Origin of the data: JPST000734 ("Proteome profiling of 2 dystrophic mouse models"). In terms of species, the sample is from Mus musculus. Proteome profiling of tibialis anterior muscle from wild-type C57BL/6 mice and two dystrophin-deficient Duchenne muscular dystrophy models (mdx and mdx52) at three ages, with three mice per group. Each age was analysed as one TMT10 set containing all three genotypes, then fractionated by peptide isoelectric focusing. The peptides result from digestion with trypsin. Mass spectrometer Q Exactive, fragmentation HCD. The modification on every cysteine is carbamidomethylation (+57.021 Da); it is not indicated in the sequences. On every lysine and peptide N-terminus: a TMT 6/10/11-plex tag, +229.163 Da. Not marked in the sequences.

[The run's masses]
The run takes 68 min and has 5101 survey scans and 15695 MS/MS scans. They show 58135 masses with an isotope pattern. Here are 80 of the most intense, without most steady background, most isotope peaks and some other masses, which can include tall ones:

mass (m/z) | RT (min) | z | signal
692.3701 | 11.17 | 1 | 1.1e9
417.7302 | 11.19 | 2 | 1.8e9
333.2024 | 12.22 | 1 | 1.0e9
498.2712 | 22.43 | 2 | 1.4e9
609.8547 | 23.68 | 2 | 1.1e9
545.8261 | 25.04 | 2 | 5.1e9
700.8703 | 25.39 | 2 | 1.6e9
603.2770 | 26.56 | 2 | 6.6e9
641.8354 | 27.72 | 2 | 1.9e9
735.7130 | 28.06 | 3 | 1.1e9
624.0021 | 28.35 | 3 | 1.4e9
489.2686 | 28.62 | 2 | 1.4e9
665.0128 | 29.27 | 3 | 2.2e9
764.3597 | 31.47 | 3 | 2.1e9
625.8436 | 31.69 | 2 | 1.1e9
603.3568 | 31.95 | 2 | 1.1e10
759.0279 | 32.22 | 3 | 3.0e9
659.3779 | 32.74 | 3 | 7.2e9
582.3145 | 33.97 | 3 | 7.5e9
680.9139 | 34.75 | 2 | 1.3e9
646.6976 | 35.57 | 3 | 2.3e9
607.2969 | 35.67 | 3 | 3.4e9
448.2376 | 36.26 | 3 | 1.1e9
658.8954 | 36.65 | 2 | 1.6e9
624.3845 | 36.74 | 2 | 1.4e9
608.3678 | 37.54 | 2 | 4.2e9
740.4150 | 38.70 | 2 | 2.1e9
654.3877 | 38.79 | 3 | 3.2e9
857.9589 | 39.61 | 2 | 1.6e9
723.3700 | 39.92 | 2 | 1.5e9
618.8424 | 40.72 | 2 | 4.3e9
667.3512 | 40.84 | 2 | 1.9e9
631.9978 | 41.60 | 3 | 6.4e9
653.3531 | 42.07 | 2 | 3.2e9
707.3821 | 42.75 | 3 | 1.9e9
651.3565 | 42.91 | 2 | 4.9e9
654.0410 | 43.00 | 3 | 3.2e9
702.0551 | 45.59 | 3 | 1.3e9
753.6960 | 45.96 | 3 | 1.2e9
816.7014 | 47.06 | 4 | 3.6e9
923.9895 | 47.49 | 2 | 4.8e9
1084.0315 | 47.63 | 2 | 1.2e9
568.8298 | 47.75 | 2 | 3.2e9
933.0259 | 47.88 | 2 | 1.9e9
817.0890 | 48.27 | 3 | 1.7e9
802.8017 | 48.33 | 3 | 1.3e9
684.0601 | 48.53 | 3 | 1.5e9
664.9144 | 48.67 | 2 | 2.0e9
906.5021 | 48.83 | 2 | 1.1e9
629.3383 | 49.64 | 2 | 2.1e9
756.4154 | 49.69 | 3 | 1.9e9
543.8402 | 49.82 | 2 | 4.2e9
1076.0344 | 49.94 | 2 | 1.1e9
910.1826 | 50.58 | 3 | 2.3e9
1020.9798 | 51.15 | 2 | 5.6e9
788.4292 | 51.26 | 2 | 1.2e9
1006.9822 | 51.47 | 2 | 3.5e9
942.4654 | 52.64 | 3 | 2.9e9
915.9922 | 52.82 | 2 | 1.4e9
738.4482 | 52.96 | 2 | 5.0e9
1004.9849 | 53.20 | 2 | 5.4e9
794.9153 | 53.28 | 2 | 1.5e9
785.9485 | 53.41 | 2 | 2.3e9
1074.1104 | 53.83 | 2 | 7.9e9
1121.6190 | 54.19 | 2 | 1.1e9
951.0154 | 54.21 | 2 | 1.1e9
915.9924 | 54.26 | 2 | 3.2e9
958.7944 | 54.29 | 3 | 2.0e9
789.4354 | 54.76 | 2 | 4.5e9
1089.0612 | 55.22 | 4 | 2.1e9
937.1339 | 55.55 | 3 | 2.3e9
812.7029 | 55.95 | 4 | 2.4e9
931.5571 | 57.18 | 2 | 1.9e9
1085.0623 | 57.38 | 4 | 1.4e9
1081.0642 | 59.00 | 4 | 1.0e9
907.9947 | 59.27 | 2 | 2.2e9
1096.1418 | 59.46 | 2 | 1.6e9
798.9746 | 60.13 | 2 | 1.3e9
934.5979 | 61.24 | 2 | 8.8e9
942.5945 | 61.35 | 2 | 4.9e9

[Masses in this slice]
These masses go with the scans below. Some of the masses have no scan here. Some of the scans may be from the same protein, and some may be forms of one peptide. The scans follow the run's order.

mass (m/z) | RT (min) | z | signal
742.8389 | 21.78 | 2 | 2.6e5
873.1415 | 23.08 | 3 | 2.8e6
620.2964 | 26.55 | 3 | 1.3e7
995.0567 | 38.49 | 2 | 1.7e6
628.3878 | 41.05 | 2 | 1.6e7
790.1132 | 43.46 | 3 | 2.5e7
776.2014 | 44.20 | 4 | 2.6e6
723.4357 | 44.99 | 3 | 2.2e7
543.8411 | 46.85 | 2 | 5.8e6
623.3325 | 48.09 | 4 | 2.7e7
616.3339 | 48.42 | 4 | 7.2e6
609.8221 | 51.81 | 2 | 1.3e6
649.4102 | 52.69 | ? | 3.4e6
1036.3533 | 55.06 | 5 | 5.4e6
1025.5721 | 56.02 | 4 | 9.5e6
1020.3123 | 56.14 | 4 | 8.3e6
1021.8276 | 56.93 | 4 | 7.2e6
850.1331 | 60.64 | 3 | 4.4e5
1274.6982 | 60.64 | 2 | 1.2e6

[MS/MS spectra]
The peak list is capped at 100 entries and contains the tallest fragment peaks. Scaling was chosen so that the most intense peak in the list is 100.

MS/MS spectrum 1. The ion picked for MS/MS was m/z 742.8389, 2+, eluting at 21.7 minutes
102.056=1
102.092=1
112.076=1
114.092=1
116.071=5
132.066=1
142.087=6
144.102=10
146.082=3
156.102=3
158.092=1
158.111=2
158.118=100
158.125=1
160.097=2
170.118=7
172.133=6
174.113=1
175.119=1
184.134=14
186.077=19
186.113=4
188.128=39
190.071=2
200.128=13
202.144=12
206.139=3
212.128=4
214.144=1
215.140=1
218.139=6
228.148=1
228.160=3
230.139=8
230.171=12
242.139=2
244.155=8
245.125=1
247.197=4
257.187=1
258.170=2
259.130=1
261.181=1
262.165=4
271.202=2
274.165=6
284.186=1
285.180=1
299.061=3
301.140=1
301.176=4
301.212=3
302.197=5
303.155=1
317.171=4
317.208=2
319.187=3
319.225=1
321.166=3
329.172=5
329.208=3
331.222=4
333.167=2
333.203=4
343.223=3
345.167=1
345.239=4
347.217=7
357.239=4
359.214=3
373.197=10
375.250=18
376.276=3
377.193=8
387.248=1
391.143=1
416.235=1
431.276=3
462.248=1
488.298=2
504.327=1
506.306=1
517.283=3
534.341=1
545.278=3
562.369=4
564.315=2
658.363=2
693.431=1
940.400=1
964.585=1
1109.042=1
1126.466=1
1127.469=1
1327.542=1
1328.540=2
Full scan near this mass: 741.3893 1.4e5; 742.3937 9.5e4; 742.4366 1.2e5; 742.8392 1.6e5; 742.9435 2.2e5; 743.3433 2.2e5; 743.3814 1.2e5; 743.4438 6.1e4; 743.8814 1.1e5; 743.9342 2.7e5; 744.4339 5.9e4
Peptide: EGELSTCGCSR
Assignment confidence: tentative
Close rivals: none in contention
Matched peaks: y1 175.119; y8 940.400; y10 1126.466; b1 359.214; b2 416.235; b3 545.278; b4 658.363; y1-NH3 158.092; y2-NH3 245.125; a1 331.222; a3 517.283; immonium E 102.056; intact tag 230.171; y10 iso1 1127.469

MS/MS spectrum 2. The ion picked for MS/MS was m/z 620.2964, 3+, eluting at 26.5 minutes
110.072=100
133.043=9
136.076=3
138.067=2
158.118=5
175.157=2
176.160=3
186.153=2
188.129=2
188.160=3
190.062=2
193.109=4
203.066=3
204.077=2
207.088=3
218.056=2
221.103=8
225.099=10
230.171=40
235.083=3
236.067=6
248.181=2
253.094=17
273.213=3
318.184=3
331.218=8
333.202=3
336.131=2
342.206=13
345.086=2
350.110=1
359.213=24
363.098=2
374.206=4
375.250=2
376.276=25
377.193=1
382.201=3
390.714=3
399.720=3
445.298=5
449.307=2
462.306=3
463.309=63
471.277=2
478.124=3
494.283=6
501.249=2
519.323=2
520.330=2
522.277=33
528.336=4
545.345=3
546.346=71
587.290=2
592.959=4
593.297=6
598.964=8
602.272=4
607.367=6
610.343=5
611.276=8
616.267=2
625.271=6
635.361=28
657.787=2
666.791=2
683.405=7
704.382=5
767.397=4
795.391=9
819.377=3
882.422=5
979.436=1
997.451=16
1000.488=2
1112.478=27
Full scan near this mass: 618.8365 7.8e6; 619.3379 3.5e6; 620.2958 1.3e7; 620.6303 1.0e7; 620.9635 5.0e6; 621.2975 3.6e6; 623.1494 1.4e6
Peptide: EYLCSDDHM[Oxidation]SK
Assignment confidence: confident
Close rivals: none in contention
Matched peaks: y1 376.276; y2 463.309; y3 610.343; y4++ 374.206; b1 359.213; b2 522.277; b3 635.361; b4 795.391; b5 882.422; b6 997.451; b7 1112.478; b8++ 625.271; y2-H2O 445.298; y3-CH4SO 546.346; y4-CH4SO 683.405; y4-CH4SO++ 342.206; y7-CH4SO 1000.488; b6-H2O 979.436; b8-H2O++ 616.267; a1 331.218; a2 494.283; a3 607.367; a4 767.397; prec-CH4SO+++ 598.964; int(SD) 203.066; int(DH-CO) 225.099; int(DH) 253.094; int(CSD-H2O) 345.086; int(CSD) 363.098; int(CSDD) 478.124; immonium H 110.072; immonium C(cam) 133.043; immonium Y 136.076; intact tag 230.171

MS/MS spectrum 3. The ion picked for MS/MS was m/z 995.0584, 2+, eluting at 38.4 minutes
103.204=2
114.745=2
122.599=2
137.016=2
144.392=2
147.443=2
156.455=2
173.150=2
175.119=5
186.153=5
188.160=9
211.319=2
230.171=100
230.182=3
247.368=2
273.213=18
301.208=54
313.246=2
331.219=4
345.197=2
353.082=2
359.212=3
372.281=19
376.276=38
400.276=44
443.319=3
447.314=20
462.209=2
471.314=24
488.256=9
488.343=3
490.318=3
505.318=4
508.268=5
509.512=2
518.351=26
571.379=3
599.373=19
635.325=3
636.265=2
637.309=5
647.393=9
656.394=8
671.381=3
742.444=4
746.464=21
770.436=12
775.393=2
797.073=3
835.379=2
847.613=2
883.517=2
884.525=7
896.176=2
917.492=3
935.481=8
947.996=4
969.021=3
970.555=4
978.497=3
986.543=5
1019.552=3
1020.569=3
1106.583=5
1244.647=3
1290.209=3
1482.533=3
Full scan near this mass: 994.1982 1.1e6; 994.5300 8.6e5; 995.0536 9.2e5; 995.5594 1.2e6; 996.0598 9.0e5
Peptide: AVAQGNLSSADVQ[Deamidated]AAK
Assignment confidence: confident
Close rivals: none in contention
Matched peaks: y1 376.276; y2 447.314; y3 518.351; y4 647.393; y5 746.464; y8 1019.552; y9 1106.583; b1 301.208; b2 400.276; b3 471.314; b4 599.373; b5 656.394; b6 770.436; b7 883.517; b8 970.555; a1 273.213; a2 372.281; a3 443.319; a4 571.379; a6 742.444; prec-NH3++ 986.543; intact tag 230.171

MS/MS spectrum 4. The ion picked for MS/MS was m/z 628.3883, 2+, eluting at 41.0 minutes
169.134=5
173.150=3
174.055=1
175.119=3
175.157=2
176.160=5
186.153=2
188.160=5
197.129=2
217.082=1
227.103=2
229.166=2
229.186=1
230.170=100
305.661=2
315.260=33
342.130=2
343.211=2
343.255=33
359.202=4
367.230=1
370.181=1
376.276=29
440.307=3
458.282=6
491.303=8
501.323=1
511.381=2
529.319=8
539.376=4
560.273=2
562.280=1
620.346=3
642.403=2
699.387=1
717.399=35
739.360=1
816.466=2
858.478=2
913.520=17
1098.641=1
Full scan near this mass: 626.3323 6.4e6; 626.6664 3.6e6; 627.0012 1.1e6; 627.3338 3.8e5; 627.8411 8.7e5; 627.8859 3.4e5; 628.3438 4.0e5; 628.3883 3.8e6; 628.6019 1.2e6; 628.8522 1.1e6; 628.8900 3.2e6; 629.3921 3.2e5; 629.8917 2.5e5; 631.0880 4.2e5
Peptide: IPVPEDK
Assignment confidence: confident
Close rivals: none in contention
Matched peaks: y1 376.276; y2 491.303; y3 620.346; y4 717.399; y4++ 359.202; y5 816.466; y6 913.520; b1 343.255; b2 440.307; b3 539.376; y4-H2O 699.387; a1 315.260; a3 511.381; int(PV-CO) 169.134; int(PV) 197.129; int(PE) 227.103; int(PED) 342.130; intact tag 230.170

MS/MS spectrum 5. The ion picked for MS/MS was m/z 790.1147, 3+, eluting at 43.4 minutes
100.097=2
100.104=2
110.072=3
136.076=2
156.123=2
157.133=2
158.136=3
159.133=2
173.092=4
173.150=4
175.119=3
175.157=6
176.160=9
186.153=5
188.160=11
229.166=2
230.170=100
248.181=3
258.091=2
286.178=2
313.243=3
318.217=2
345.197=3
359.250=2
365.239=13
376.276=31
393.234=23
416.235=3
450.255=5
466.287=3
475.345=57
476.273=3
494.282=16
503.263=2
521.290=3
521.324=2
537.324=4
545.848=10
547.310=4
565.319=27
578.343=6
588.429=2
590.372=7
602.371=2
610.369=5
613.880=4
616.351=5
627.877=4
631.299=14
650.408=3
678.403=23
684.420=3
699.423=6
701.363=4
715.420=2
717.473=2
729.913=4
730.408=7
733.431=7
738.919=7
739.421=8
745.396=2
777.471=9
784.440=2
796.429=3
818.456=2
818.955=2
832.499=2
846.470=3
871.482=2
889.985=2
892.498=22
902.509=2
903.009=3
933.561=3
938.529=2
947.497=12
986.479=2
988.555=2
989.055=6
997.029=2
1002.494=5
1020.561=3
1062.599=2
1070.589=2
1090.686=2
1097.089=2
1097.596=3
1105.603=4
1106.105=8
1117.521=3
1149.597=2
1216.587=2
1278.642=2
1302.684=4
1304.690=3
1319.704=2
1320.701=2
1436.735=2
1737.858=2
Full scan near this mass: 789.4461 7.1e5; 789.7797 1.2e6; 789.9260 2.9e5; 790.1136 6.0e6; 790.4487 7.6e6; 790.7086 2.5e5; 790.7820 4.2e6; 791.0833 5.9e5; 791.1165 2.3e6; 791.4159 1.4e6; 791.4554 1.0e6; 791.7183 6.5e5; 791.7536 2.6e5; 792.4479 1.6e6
Peptide: YTALVDQEEKE[Methyl]DVK
Assignment confidence: fairly confident
Close rivals: none in contention
Matched peaks: y1 376.276; y2 475.345; y3 590.372; y4 733.431; y5 1090.686; y5++ 545.848; y6++ 610.369; y8++ 738.919; y9++ 796.429; y11++ 902.509; y13++ 988.555; b1 393.234; b2 494.282; b3 565.319; b4 678.403; b5 777.471; b6 892.498; b7 1020.561; b8 1149.597; b9 1278.642; b10++ 818.456; b11++ 889.985; b12++ 947.497; b13++ 997.029; y1-NH3 359.250; y4-H2O 715.420; y8-H2O++ 729.913; y8-NH3++ 730.408; b2-H2O 476.273; b3-H2O 547.310; a1 365.239; a2 466.287; a3 537.324; a4 650.408; prec-NH3+++ 784.440; int(TA) 173.092; int(TAL) 286.178; int(EEK) 616.351; int(EKE[Methyl]D) 745.396; immonium Y 136.076; intact tag 230.170; y8++ iso1 739.421; b10++ iso1 818.955; y11++ iso1 903.009; y13++ iso1 989.055

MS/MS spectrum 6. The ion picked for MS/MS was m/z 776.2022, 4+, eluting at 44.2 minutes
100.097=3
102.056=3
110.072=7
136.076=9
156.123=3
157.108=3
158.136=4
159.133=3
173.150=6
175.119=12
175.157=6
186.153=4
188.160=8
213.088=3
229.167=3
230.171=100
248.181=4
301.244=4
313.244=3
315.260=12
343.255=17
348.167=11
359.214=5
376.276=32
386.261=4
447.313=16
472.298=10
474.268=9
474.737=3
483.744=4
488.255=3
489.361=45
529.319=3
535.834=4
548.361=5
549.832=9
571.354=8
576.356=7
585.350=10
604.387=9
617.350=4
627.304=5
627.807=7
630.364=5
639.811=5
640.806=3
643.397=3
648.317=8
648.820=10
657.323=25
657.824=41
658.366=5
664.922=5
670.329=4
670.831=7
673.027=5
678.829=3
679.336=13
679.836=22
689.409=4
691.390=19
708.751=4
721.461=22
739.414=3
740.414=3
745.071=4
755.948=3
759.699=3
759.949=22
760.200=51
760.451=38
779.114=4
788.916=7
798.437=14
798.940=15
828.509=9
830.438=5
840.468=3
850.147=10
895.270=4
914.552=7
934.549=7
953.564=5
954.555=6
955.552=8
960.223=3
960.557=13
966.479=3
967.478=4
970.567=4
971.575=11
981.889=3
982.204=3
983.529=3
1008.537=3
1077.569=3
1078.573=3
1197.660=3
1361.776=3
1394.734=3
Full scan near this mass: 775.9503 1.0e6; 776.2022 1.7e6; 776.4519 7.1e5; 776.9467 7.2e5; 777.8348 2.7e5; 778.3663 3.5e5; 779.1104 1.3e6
Peptide: IEGEM[Oxidation]KAPDVDIKGPNVDIK picked at isotope +1
Assignment confidence: confident
Close rivals: none in contention
Matched peaks: y1 376.276; y2 489.361; y3 604.387; y6 914.552; y7 971.575; y8++ 664.922; y9++ 721.461; y11++ 828.509; y13++ 934.549; b1 343.255; b2 472.298; b3 529.319; b4 658.366; b7++ 617.350; b11++ 830.438; y7-H2O 953.564; y7-NH3 954.555; a1 315.260; a4 630.364; prec-CH4SO++++ 759.949; int(DIKG) 643.397; immonium E 102.056; intact tag 230.171; prec-CH4SO++++ iso1 760.200; prec-CH4SO++++ iso2 760.451; y7-NH3 iso1 955.552

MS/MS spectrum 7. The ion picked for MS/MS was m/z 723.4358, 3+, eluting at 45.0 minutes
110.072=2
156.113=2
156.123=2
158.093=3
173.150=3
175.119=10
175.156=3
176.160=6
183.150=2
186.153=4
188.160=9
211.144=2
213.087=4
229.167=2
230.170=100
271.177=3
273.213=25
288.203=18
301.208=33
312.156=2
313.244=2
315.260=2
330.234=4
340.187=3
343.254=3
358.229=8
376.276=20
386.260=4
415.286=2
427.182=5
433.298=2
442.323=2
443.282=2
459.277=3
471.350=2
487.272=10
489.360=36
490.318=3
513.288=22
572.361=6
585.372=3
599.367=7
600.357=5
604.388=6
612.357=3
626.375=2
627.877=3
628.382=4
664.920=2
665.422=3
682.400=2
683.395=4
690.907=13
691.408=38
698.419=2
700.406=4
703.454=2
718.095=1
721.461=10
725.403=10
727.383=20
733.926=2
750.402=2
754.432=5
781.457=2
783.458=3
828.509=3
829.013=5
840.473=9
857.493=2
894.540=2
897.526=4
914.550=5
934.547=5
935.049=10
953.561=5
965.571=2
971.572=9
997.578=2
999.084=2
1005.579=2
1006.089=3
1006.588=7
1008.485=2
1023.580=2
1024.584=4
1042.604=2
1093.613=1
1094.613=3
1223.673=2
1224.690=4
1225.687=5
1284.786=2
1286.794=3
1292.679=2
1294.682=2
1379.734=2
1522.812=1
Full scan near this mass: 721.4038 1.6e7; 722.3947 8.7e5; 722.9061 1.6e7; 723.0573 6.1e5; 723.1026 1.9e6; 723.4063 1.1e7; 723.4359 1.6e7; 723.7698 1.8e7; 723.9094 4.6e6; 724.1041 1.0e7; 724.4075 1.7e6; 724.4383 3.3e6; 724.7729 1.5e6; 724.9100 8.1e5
Peptide: APDVDIKGPNVDIK
Assignment confidence: confident
Close rivals: none in contention
Matched peaks: y1 376.276; y2 489.360; y3 604.388; y4 703.454; y6 914.550; y7 971.572; y8++ 664.920; y9++ 721.461; y11++ 828.509; y13++ 934.547; b1 301.208; b3 513.288; b4 612.357; b5 727.383; b6 840.473; b7++ 599.367; b8++ 627.877; y2-H2O 471.350; y6-NH3 897.526; y7-H2O 953.561; a1 273.213; int(PDV) 312.156; int(PDVD) 427.182; intact tag 230.170; y8++ iso1 665.422; y11++ iso1 829.013; y13++ iso1 935.049

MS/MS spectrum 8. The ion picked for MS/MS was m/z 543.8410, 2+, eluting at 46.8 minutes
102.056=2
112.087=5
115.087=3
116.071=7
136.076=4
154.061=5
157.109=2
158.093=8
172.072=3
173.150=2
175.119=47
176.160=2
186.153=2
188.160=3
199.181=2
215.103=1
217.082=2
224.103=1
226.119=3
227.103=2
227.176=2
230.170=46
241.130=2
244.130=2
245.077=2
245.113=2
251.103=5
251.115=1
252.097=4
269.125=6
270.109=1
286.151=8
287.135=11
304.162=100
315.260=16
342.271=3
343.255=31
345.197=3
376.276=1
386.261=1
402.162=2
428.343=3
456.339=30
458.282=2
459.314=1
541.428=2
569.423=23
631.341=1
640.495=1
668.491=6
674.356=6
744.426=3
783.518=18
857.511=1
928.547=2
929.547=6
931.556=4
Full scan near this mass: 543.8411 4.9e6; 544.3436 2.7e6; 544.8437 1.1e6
Peptide: ILLVDER
Assignment confidence: confident
Close rivals: none in contention
Matched peaks: y1 175.119; y2 304.162; y5 631.341; y6 744.426; b1 343.255; b2 456.339; b3 569.423; b4 668.491; b5 783.518; y1-H2O 157.109; y1-NH3 158.093; y2-H2O 286.151; y2-NH3 287.135; y3-NH3 402.162; a1 315.260; a2 428.343; a3 541.428; a4 640.495; int(LL-CO) 199.181; int(VD) 215.103; int(DE-CO) 217.082; int(LL) 227.176; int(DE) 245.077; immonium E 102.056; immonium R-NH3 112.087; intact tag 230.170

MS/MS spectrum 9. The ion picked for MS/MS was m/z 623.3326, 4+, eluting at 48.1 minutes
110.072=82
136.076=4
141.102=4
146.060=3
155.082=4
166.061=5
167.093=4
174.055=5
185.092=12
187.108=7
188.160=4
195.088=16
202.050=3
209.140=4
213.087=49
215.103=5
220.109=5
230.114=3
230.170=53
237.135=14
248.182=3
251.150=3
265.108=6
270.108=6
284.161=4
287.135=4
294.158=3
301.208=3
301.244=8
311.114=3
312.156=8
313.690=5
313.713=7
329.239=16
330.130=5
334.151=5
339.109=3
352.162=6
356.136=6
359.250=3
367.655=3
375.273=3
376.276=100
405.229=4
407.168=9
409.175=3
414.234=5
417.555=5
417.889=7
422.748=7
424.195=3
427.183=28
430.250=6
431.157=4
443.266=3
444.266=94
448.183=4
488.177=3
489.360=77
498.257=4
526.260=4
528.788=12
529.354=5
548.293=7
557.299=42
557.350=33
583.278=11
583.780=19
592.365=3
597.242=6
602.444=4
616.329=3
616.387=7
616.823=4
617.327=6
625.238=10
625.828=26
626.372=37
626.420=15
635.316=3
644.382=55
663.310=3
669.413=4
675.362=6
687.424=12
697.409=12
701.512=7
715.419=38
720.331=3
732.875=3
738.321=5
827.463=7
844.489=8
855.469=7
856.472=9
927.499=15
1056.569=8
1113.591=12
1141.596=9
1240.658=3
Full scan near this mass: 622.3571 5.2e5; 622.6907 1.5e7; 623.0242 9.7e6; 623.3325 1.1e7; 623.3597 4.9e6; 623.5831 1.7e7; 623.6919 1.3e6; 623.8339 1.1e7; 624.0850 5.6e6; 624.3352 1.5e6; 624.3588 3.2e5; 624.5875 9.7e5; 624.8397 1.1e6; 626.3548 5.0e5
Peptide: VDISAPDVDVHGPDW[Dioxidation]HLK
Assignment confidence: fairly confident
Close rivals: none in contention
Matched peaks: y1 376.276; y2 489.360; y3 626.420; y3++ 313.713; y4 844.489; y4++ 422.748; y6 1056.569; y6++ 528.788; y7 1113.591; y7++ 557.299; y8++ 625.828; y8+++ 417.555; y9++ 675.362; y10++ 732.875; b1 329.239; b2 444.266; b3 557.350; b4 644.382; b5 715.419; b7 927.499; b9 1141.596; b10 1240.658; y1-NH3 359.250; y4-NH3 827.463; y4-NH3++ 414.234; y7-H2O++ 548.293; y8-H2O++ 616.823; b4-H2O 626.372; b5-H2O 697.409; a1 301.244; a3 529.354; a4 616.387; a5 687.424; int(GP) 155.082; int(HG-CO) 167.093; int(PD-CO) 185.092; int(DV-CO) 187.108; int(HG) 195.088; int(VH-CO) 209.140; int(PD) 213.087; int(DV) 215.103; int(VH) 237.135; int(HL) 251.150; int(GPD) 270.108; int(VHG) 294.158; int(PDV) 312.156; int(DVD) 330.130; int(DVH) 352.162; int(W[Dioxidation]H) 356.136; int(HGPD) 407.168; int(PDVD) 427.183; int(PDW[Dioxidation]) 431.157; int(GPDW[Dioxidation]) 488.177; int(PDVDVH) 663.310; immonium H 110.072; intact tag 230.170; y8+++ iso1 417.889; y8-H2O++ iso1 617.327

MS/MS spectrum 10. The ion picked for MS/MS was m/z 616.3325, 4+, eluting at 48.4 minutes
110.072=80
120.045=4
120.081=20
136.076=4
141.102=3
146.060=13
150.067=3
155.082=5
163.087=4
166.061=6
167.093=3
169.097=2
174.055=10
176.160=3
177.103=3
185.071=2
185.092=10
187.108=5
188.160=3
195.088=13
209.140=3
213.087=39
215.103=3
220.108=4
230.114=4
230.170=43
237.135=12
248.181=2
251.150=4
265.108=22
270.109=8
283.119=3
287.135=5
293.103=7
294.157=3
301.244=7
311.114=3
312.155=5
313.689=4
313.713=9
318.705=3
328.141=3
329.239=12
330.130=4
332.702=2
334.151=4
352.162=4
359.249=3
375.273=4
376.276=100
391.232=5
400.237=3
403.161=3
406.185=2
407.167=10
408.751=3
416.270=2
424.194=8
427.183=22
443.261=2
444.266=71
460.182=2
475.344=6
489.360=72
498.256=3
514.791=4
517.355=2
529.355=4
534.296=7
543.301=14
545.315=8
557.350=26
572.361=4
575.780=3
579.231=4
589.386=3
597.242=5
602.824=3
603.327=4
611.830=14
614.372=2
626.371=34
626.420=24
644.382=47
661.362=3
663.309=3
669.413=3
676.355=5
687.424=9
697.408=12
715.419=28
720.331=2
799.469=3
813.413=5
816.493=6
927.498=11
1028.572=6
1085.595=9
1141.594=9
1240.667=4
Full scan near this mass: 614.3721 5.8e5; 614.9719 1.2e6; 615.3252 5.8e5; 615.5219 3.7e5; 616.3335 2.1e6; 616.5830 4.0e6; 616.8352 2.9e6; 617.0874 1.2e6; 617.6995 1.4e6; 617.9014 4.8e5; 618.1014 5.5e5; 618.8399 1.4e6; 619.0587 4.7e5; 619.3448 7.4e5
Against scan 9, this peptide measures about 28.00 Da lighter. Shared peaks include scan 9's b5, b7, b9, b10, y1, y2, y3 and y3++. Moved by the same mass, divided by the ion's charge: scan 9's y4 to 816.493, y4++ to 408.751, y6 to 1028.572, y6++ to 514.791, y7 to 1085.595.
Peptide: VDISAPDVDVHGPDW[Trp->Kynurenin]HLK
Assignment confidence: fairly confident
Close rivals: none in contention
Matched peaks: y1 376.276; y2 489.360; y3 626.420; y3++ 313.713; y4 816.493; y4++ 408.751; y6 1028.572; y6++ 514.791; y7 1085.595; y7++ 543.301; y8++ 611.830; y9++ 661.362; b1 329.239; b2 444.266; b3 557.350; b4 644.382; b5 715.419; b7 927.498; b9 1141.594; b10 1240.667; y1-NH3 359.249; y4-NH3 799.469; y4-NH3++ 400.237; y7-H2O++ 534.296; y8-H2O++ 602.824; b4-H2O 626.371; b5-H2O 697.408; a1 301.244; a2 416.270; a3 529.355; a5 687.424; int(AP-CO) 141.102; int(GP) 155.082; int(HG-CO) 167.093; int(AP) 169.097; int(PD-CO) 185.092; int(DV-CO) 187.108; int(HG) 195.088; int(VH-CO) 209.140; int(PD) 213.087; int(DV) 215.103; int(VH) 237.135; int(HL) 251.150; int(GPD) 270.109; int(VHG) 294.157; int(PDV) 312.155; int(W[Trp->Kynurenin]H) 328.141; int(DVD) 330.130; int(DVH) 352.162; int(PDW[Trp->Kynurenin]) 403.161; int(HGPD) 407.167; int(PDVD) 427.183; int(GPDW[Trp->Kynurenin]) 460.182; int(PDVDVH) 663.309; immonium H 110.072; intact tag 230.170; y8-H2O++ iso1 603.327

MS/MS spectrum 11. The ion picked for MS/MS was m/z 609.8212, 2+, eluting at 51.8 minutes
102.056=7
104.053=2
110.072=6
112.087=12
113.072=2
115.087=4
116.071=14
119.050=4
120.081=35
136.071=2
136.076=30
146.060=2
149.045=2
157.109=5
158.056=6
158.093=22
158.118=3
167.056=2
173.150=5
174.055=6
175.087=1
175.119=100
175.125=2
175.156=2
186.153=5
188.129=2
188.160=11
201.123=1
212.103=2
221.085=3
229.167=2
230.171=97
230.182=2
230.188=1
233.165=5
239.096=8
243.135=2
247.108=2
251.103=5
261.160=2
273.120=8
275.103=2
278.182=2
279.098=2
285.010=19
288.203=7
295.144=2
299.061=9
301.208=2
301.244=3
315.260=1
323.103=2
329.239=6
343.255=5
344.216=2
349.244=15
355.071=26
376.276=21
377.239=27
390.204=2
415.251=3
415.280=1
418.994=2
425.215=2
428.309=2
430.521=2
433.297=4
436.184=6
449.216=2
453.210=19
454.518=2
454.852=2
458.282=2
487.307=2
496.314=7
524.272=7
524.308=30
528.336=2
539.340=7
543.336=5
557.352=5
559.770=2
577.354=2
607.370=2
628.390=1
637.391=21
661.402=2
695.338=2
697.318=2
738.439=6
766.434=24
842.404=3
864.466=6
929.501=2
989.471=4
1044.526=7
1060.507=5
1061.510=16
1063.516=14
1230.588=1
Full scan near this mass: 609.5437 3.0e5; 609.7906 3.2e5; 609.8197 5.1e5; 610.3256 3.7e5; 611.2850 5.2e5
Peptide: FFLEYDR
Assignment confidence: confident
Close rivals: none in contention
Matched peaks: y1 175.119; y3 453.210; y5 695.338; y6 842.404; b1 377.239; b2 524.308; b3 637.391; b4 766.434; b5 929.501; b6 1044.526; y1-H2O 157.109; y1-NH3 158.093; y2-NH3 273.120; y3-NH3 436.184; a1 349.244; a2 496.314; a4 738.439; int(FL-CO) 233.165; int(LE) 243.135; int(YD-CO) 251.103; int(FL) 261.160; int(YD) 279.098; int(FLE) 390.204; immonium E 102.056; immonium R-NH3 112.087; immonium F 120.081; immonium Y 136.076; intact tag 230.171

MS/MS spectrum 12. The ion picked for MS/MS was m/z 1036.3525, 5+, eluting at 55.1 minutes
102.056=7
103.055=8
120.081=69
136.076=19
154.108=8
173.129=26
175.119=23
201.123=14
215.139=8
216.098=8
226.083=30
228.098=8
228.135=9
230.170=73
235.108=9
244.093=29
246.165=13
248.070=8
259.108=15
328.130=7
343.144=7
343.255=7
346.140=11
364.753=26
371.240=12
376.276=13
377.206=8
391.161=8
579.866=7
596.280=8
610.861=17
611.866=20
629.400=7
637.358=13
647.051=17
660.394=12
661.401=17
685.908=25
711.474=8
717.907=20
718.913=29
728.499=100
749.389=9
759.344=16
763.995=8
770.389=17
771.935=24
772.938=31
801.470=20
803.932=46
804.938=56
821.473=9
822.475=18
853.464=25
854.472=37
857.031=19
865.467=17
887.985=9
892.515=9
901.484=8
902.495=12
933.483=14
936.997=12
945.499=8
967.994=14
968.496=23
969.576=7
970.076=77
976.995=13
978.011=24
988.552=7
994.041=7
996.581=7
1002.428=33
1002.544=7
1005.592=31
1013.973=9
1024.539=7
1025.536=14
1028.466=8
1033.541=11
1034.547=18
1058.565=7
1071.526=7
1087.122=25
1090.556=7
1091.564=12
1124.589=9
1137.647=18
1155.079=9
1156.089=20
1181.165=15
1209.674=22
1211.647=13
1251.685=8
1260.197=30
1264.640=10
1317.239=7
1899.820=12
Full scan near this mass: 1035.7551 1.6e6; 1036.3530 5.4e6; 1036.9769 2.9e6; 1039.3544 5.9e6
Peptide: unidentified

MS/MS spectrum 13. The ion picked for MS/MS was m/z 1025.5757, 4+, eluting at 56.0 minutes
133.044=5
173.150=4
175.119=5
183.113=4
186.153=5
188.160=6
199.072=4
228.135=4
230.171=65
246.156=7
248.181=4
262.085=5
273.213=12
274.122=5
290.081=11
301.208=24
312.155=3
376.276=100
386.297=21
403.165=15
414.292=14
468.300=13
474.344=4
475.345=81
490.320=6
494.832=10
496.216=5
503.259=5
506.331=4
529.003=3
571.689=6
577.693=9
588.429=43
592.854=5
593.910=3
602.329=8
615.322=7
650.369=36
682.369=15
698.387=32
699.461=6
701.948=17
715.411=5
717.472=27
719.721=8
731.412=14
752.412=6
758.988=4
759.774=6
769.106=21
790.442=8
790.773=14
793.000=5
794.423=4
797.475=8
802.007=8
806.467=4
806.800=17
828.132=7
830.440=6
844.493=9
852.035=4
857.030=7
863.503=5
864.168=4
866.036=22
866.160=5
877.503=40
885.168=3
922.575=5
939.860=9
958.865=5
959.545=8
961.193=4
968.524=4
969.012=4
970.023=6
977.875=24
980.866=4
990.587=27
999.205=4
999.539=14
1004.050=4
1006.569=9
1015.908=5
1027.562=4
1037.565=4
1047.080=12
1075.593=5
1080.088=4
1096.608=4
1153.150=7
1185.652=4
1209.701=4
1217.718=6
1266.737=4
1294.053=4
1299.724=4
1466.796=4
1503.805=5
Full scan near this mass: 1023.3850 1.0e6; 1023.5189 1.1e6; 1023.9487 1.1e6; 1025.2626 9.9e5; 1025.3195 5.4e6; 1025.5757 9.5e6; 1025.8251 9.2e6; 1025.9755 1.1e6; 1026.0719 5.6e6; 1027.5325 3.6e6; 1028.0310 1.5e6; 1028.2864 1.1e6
Peptide: AIM[Oxidation]GSGKEDYTGKDVLILGGGDGGILCEIVK picked at isotope +1
Assignment confidence: confident
Close rivals: none in contention
Matched peaks: y1 376.276; y2 475.345; y3 588.429; y4 717.472; y5 877.503; y6 990.587; y9 1217.718; y13 1503.805; y13++ 752.412; b1 301.208; b2 414.292; b9++ 682.369; b14+++ 719.721; b16+++ 790.442; b17+++ 828.132; b22+++ 961.193; b24+++ 999.205; y4-H2O 699.461; b9-CH4SO 1299.724; a1 273.213; a2 386.297; int(LGG) 228.135; int(CE-CO) 262.085; int(LC) 274.122; int(CE) 290.081; int(LCE) 403.165; immonium C(cam) 133.044; intact tag 230.171; b16+++ iso1 790.773; b24+++ iso1 999.539

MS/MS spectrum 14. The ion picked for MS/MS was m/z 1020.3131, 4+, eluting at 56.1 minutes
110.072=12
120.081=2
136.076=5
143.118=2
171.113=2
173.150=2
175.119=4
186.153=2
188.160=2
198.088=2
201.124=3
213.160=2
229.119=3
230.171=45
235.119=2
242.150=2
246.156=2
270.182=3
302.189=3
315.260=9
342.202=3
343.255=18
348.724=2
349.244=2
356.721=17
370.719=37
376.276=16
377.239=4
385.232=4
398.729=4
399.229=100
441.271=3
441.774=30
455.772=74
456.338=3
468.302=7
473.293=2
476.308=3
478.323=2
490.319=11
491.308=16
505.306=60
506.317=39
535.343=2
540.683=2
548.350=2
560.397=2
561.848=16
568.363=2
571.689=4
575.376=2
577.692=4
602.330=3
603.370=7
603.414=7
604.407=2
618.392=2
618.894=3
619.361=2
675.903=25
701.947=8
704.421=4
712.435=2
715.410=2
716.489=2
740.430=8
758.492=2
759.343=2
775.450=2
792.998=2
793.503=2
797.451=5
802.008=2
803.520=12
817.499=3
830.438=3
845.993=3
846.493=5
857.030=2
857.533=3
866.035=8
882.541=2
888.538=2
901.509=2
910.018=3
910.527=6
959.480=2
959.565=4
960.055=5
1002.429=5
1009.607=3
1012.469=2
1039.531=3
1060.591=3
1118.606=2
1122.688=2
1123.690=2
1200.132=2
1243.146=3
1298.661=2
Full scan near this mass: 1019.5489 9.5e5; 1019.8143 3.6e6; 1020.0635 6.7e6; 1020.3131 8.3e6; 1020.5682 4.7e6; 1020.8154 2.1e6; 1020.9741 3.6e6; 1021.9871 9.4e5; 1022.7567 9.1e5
Peptide: IYPHGLVLLDLQSYDSDVQGKQETDSLLNK picked at isotope +2
Assignment confidence: confident
Close rivals: none in contention
Matched peaks: y1 376.276; y2 490.319; y4 716.489; y5 803.520; y11++ 845.993; y12++ 910.018; y15++ 1060.591; y18++ 1243.146; b1 343.255; b2 506.317; b3 603.370; b4 740.430; b4++ 370.719; b5 797.451; b5++ 399.229; b6++ 455.772; b7 1009.607; b7++ 505.306; b8 1122.688; b8++ 561.848; b9++ 618.392; b10++ 675.903; y2-NH3 473.293; y19-NH3++ 1298.661; a1 315.260; a2 478.323; a3 575.376; a4 712.435; int(GL-CO) 143.118; int(GL) 171.113; int(SL) 201.124; int(LV) 213.160; int(LD) 229.119; int(PH) 235.119; int(LQ) 242.150; int(GLV) 270.182; int(LLD) 342.202; int(VLLD) 441.271; immonium H 110.072; immonium Y 136.076; intact tag 230.171; b9++ iso1 618.894; y11++ iso1 846.493; y12++ iso1 910.527; b8 iso1 1123.690

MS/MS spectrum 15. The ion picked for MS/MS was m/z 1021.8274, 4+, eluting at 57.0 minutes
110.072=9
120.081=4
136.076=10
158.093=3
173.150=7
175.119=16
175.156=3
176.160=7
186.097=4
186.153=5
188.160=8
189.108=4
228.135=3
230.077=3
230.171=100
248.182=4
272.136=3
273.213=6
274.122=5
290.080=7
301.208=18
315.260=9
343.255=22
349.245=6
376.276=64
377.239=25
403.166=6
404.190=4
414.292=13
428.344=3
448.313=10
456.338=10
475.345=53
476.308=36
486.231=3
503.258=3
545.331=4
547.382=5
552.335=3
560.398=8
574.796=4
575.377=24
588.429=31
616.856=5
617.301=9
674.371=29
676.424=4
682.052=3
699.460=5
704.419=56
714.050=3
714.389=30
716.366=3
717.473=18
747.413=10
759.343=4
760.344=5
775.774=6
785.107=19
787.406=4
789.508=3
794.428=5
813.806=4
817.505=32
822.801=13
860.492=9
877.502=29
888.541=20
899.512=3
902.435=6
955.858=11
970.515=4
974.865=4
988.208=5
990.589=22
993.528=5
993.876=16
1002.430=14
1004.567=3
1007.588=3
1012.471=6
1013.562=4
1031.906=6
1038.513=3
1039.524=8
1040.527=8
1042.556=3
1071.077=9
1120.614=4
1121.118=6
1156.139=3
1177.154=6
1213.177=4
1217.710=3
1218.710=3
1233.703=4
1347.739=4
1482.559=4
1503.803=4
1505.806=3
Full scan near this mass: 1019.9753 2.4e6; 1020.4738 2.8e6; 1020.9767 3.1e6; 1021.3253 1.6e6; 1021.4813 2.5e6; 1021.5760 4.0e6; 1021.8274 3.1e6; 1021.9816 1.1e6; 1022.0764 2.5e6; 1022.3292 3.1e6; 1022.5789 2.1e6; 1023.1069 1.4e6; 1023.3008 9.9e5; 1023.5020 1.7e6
Peptide: AIMGSGKEDYTGKDVLILGGGDGGILCEIVK picked at isotope +2
Assignment confidence: confident
Close rivals: none in contention
Matched peaks: y1 376.276; y2 475.345; y3 588.429; y4 717.473; y5 877.502; y6 990.589; y9 1217.710; y13 1503.803; b1 301.208; b2 414.292; b3 545.331; b7++ 552.335; b8++ 616.856; b9 1347.739; b9++ 674.371; b13++ 1013.562; b14++ 1071.077; b14+++ 714.389; b15++ 1120.614; b15+++ 747.413; b16++ 1177.154; b16+++ 785.107; b17++ 1233.703; b17+++ 822.801; b18+++ 860.492; b22+++ 955.858; b23+++ 974.865; b24+++ 993.876; y4-H2O 699.460; b13-H2O++ 1004.567; a1 273.213; int(LGG) 228.135; int(GGD) 230.077; int(LC) 274.122; int(CE) 290.080; int(LCE) 403.166; immonium Y 136.076; intact tag 230.171; b15++ iso1 1121.118; y9 iso1 1218.710

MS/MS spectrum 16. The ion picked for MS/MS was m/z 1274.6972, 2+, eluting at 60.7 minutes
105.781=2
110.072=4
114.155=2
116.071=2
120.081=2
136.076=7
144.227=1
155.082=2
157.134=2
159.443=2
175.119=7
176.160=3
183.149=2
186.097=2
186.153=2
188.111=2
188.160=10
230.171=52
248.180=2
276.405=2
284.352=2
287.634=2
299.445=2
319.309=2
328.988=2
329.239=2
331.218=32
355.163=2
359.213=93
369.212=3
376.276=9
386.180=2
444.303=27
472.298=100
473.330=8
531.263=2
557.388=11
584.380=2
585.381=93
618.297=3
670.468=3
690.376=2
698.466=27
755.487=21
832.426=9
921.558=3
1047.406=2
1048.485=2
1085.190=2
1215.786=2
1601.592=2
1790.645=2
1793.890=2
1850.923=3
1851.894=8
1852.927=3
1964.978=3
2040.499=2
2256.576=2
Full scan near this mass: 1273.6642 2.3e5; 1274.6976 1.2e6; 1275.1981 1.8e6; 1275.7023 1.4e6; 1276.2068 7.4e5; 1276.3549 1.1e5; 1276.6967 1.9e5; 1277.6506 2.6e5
Peptide: ELLLGPSIAYTVTELTSQNNR
Assignment confidence: fairly confident
Close rivals: none in contention
Matched peaks: y1 175.119; y4 531.263; y5 618.297; y7 832.426; y16 1793.890; y17 1850.923; b1 359.213; b2 472.298; b3 585.381; b4 698.466; b5 755.487; y3-NH3 386.180; b7-H2O 921.558; a1 331.218; a2 444.303; a3 557.388; a4 670.468; int(GP) 155.082; int(PSIA) 369.212; immonium Y 136.076; intact tag 230.171

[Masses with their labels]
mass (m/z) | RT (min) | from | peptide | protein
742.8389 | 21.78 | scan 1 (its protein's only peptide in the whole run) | EGELSTCGCSR (only a guess) | Wnt5a (or a close relative), if the peptide is right (rests on one peptide)
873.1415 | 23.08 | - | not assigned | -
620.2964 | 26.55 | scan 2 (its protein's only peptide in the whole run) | EYLCSDDHM[Oxidation]SK | Xirp2 (rests on one peptide)
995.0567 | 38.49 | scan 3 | AVAQGNLSSADVQ[Deamidated]AAK | Uqcrc2
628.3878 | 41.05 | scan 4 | IPVPEDK | Atp5pd
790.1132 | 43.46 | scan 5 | YTALVDQEEKE[Methyl]DVK | Atp5pd
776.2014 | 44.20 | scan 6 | IEGEM[Oxidation]KAPDVDIKGPNVDIK picked at isotope +1 | Ahnak
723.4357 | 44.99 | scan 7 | APDVDIKGPNVDIK | Ahnak
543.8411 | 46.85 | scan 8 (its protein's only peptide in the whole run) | ILLVDER | Cnot1 (rests on one peptide)
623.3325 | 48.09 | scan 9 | VDISAPDVDVHGPDW[Dioxidation]HLK | Ahnak
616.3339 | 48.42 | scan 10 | VDISAPDVDVHGPDW[Trp->Kynurenin]HLK | Ahnak
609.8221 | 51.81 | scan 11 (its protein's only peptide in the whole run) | FFLEYDR | Ambra1 (rests on one peptide)
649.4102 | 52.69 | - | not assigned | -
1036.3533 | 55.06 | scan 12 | not assigned | -
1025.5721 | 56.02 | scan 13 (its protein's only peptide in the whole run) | AIM[Oxidation]GSGKEDYTGKDVLILGGGDGGILCEIVK picked at isotope +1 | Sms (rests on one peptide)
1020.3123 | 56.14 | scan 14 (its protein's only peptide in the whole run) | IYPHGLVLLDLQSYDSDVQGKQETDSLLNK picked at isotope +2 | Sms (rests on one peptide)
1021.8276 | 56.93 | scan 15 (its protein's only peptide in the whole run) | AIMGSGKEDYTGKDVLILGGGDGGILCEIVK picked at isotope +2 | Sms (rests on one peptide)
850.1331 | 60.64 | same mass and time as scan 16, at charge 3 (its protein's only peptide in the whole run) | ELLLGPSIAYTVTELTSQNNR | Cog3 (rests on one peptide)
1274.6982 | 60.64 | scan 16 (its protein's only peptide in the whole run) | ELLLGPSIAYTVTELTSQNNR | Cog3 (rests on one peptide)

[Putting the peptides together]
- Scans 4 and 5: 2 peptides of ATP synthase peripheral stalk subunit d, mitochondrial (Atp5pd, Q9DCX2). These scans cover residues 79-99 of its 161 residues.
- Scans 6, 7, 9 and 10: 3 peptides of AHNAK nucleoprotein (Ahnak, E9Q616). These scans cover residues 1091-1110 and 4412-4429 of its 5656 residues.
- Scans 13, 14 and 15: 2 peptides of Spermine synthase (Sms, P97355). These scans cover residues 63-92 and 180-210 of its 366 residues.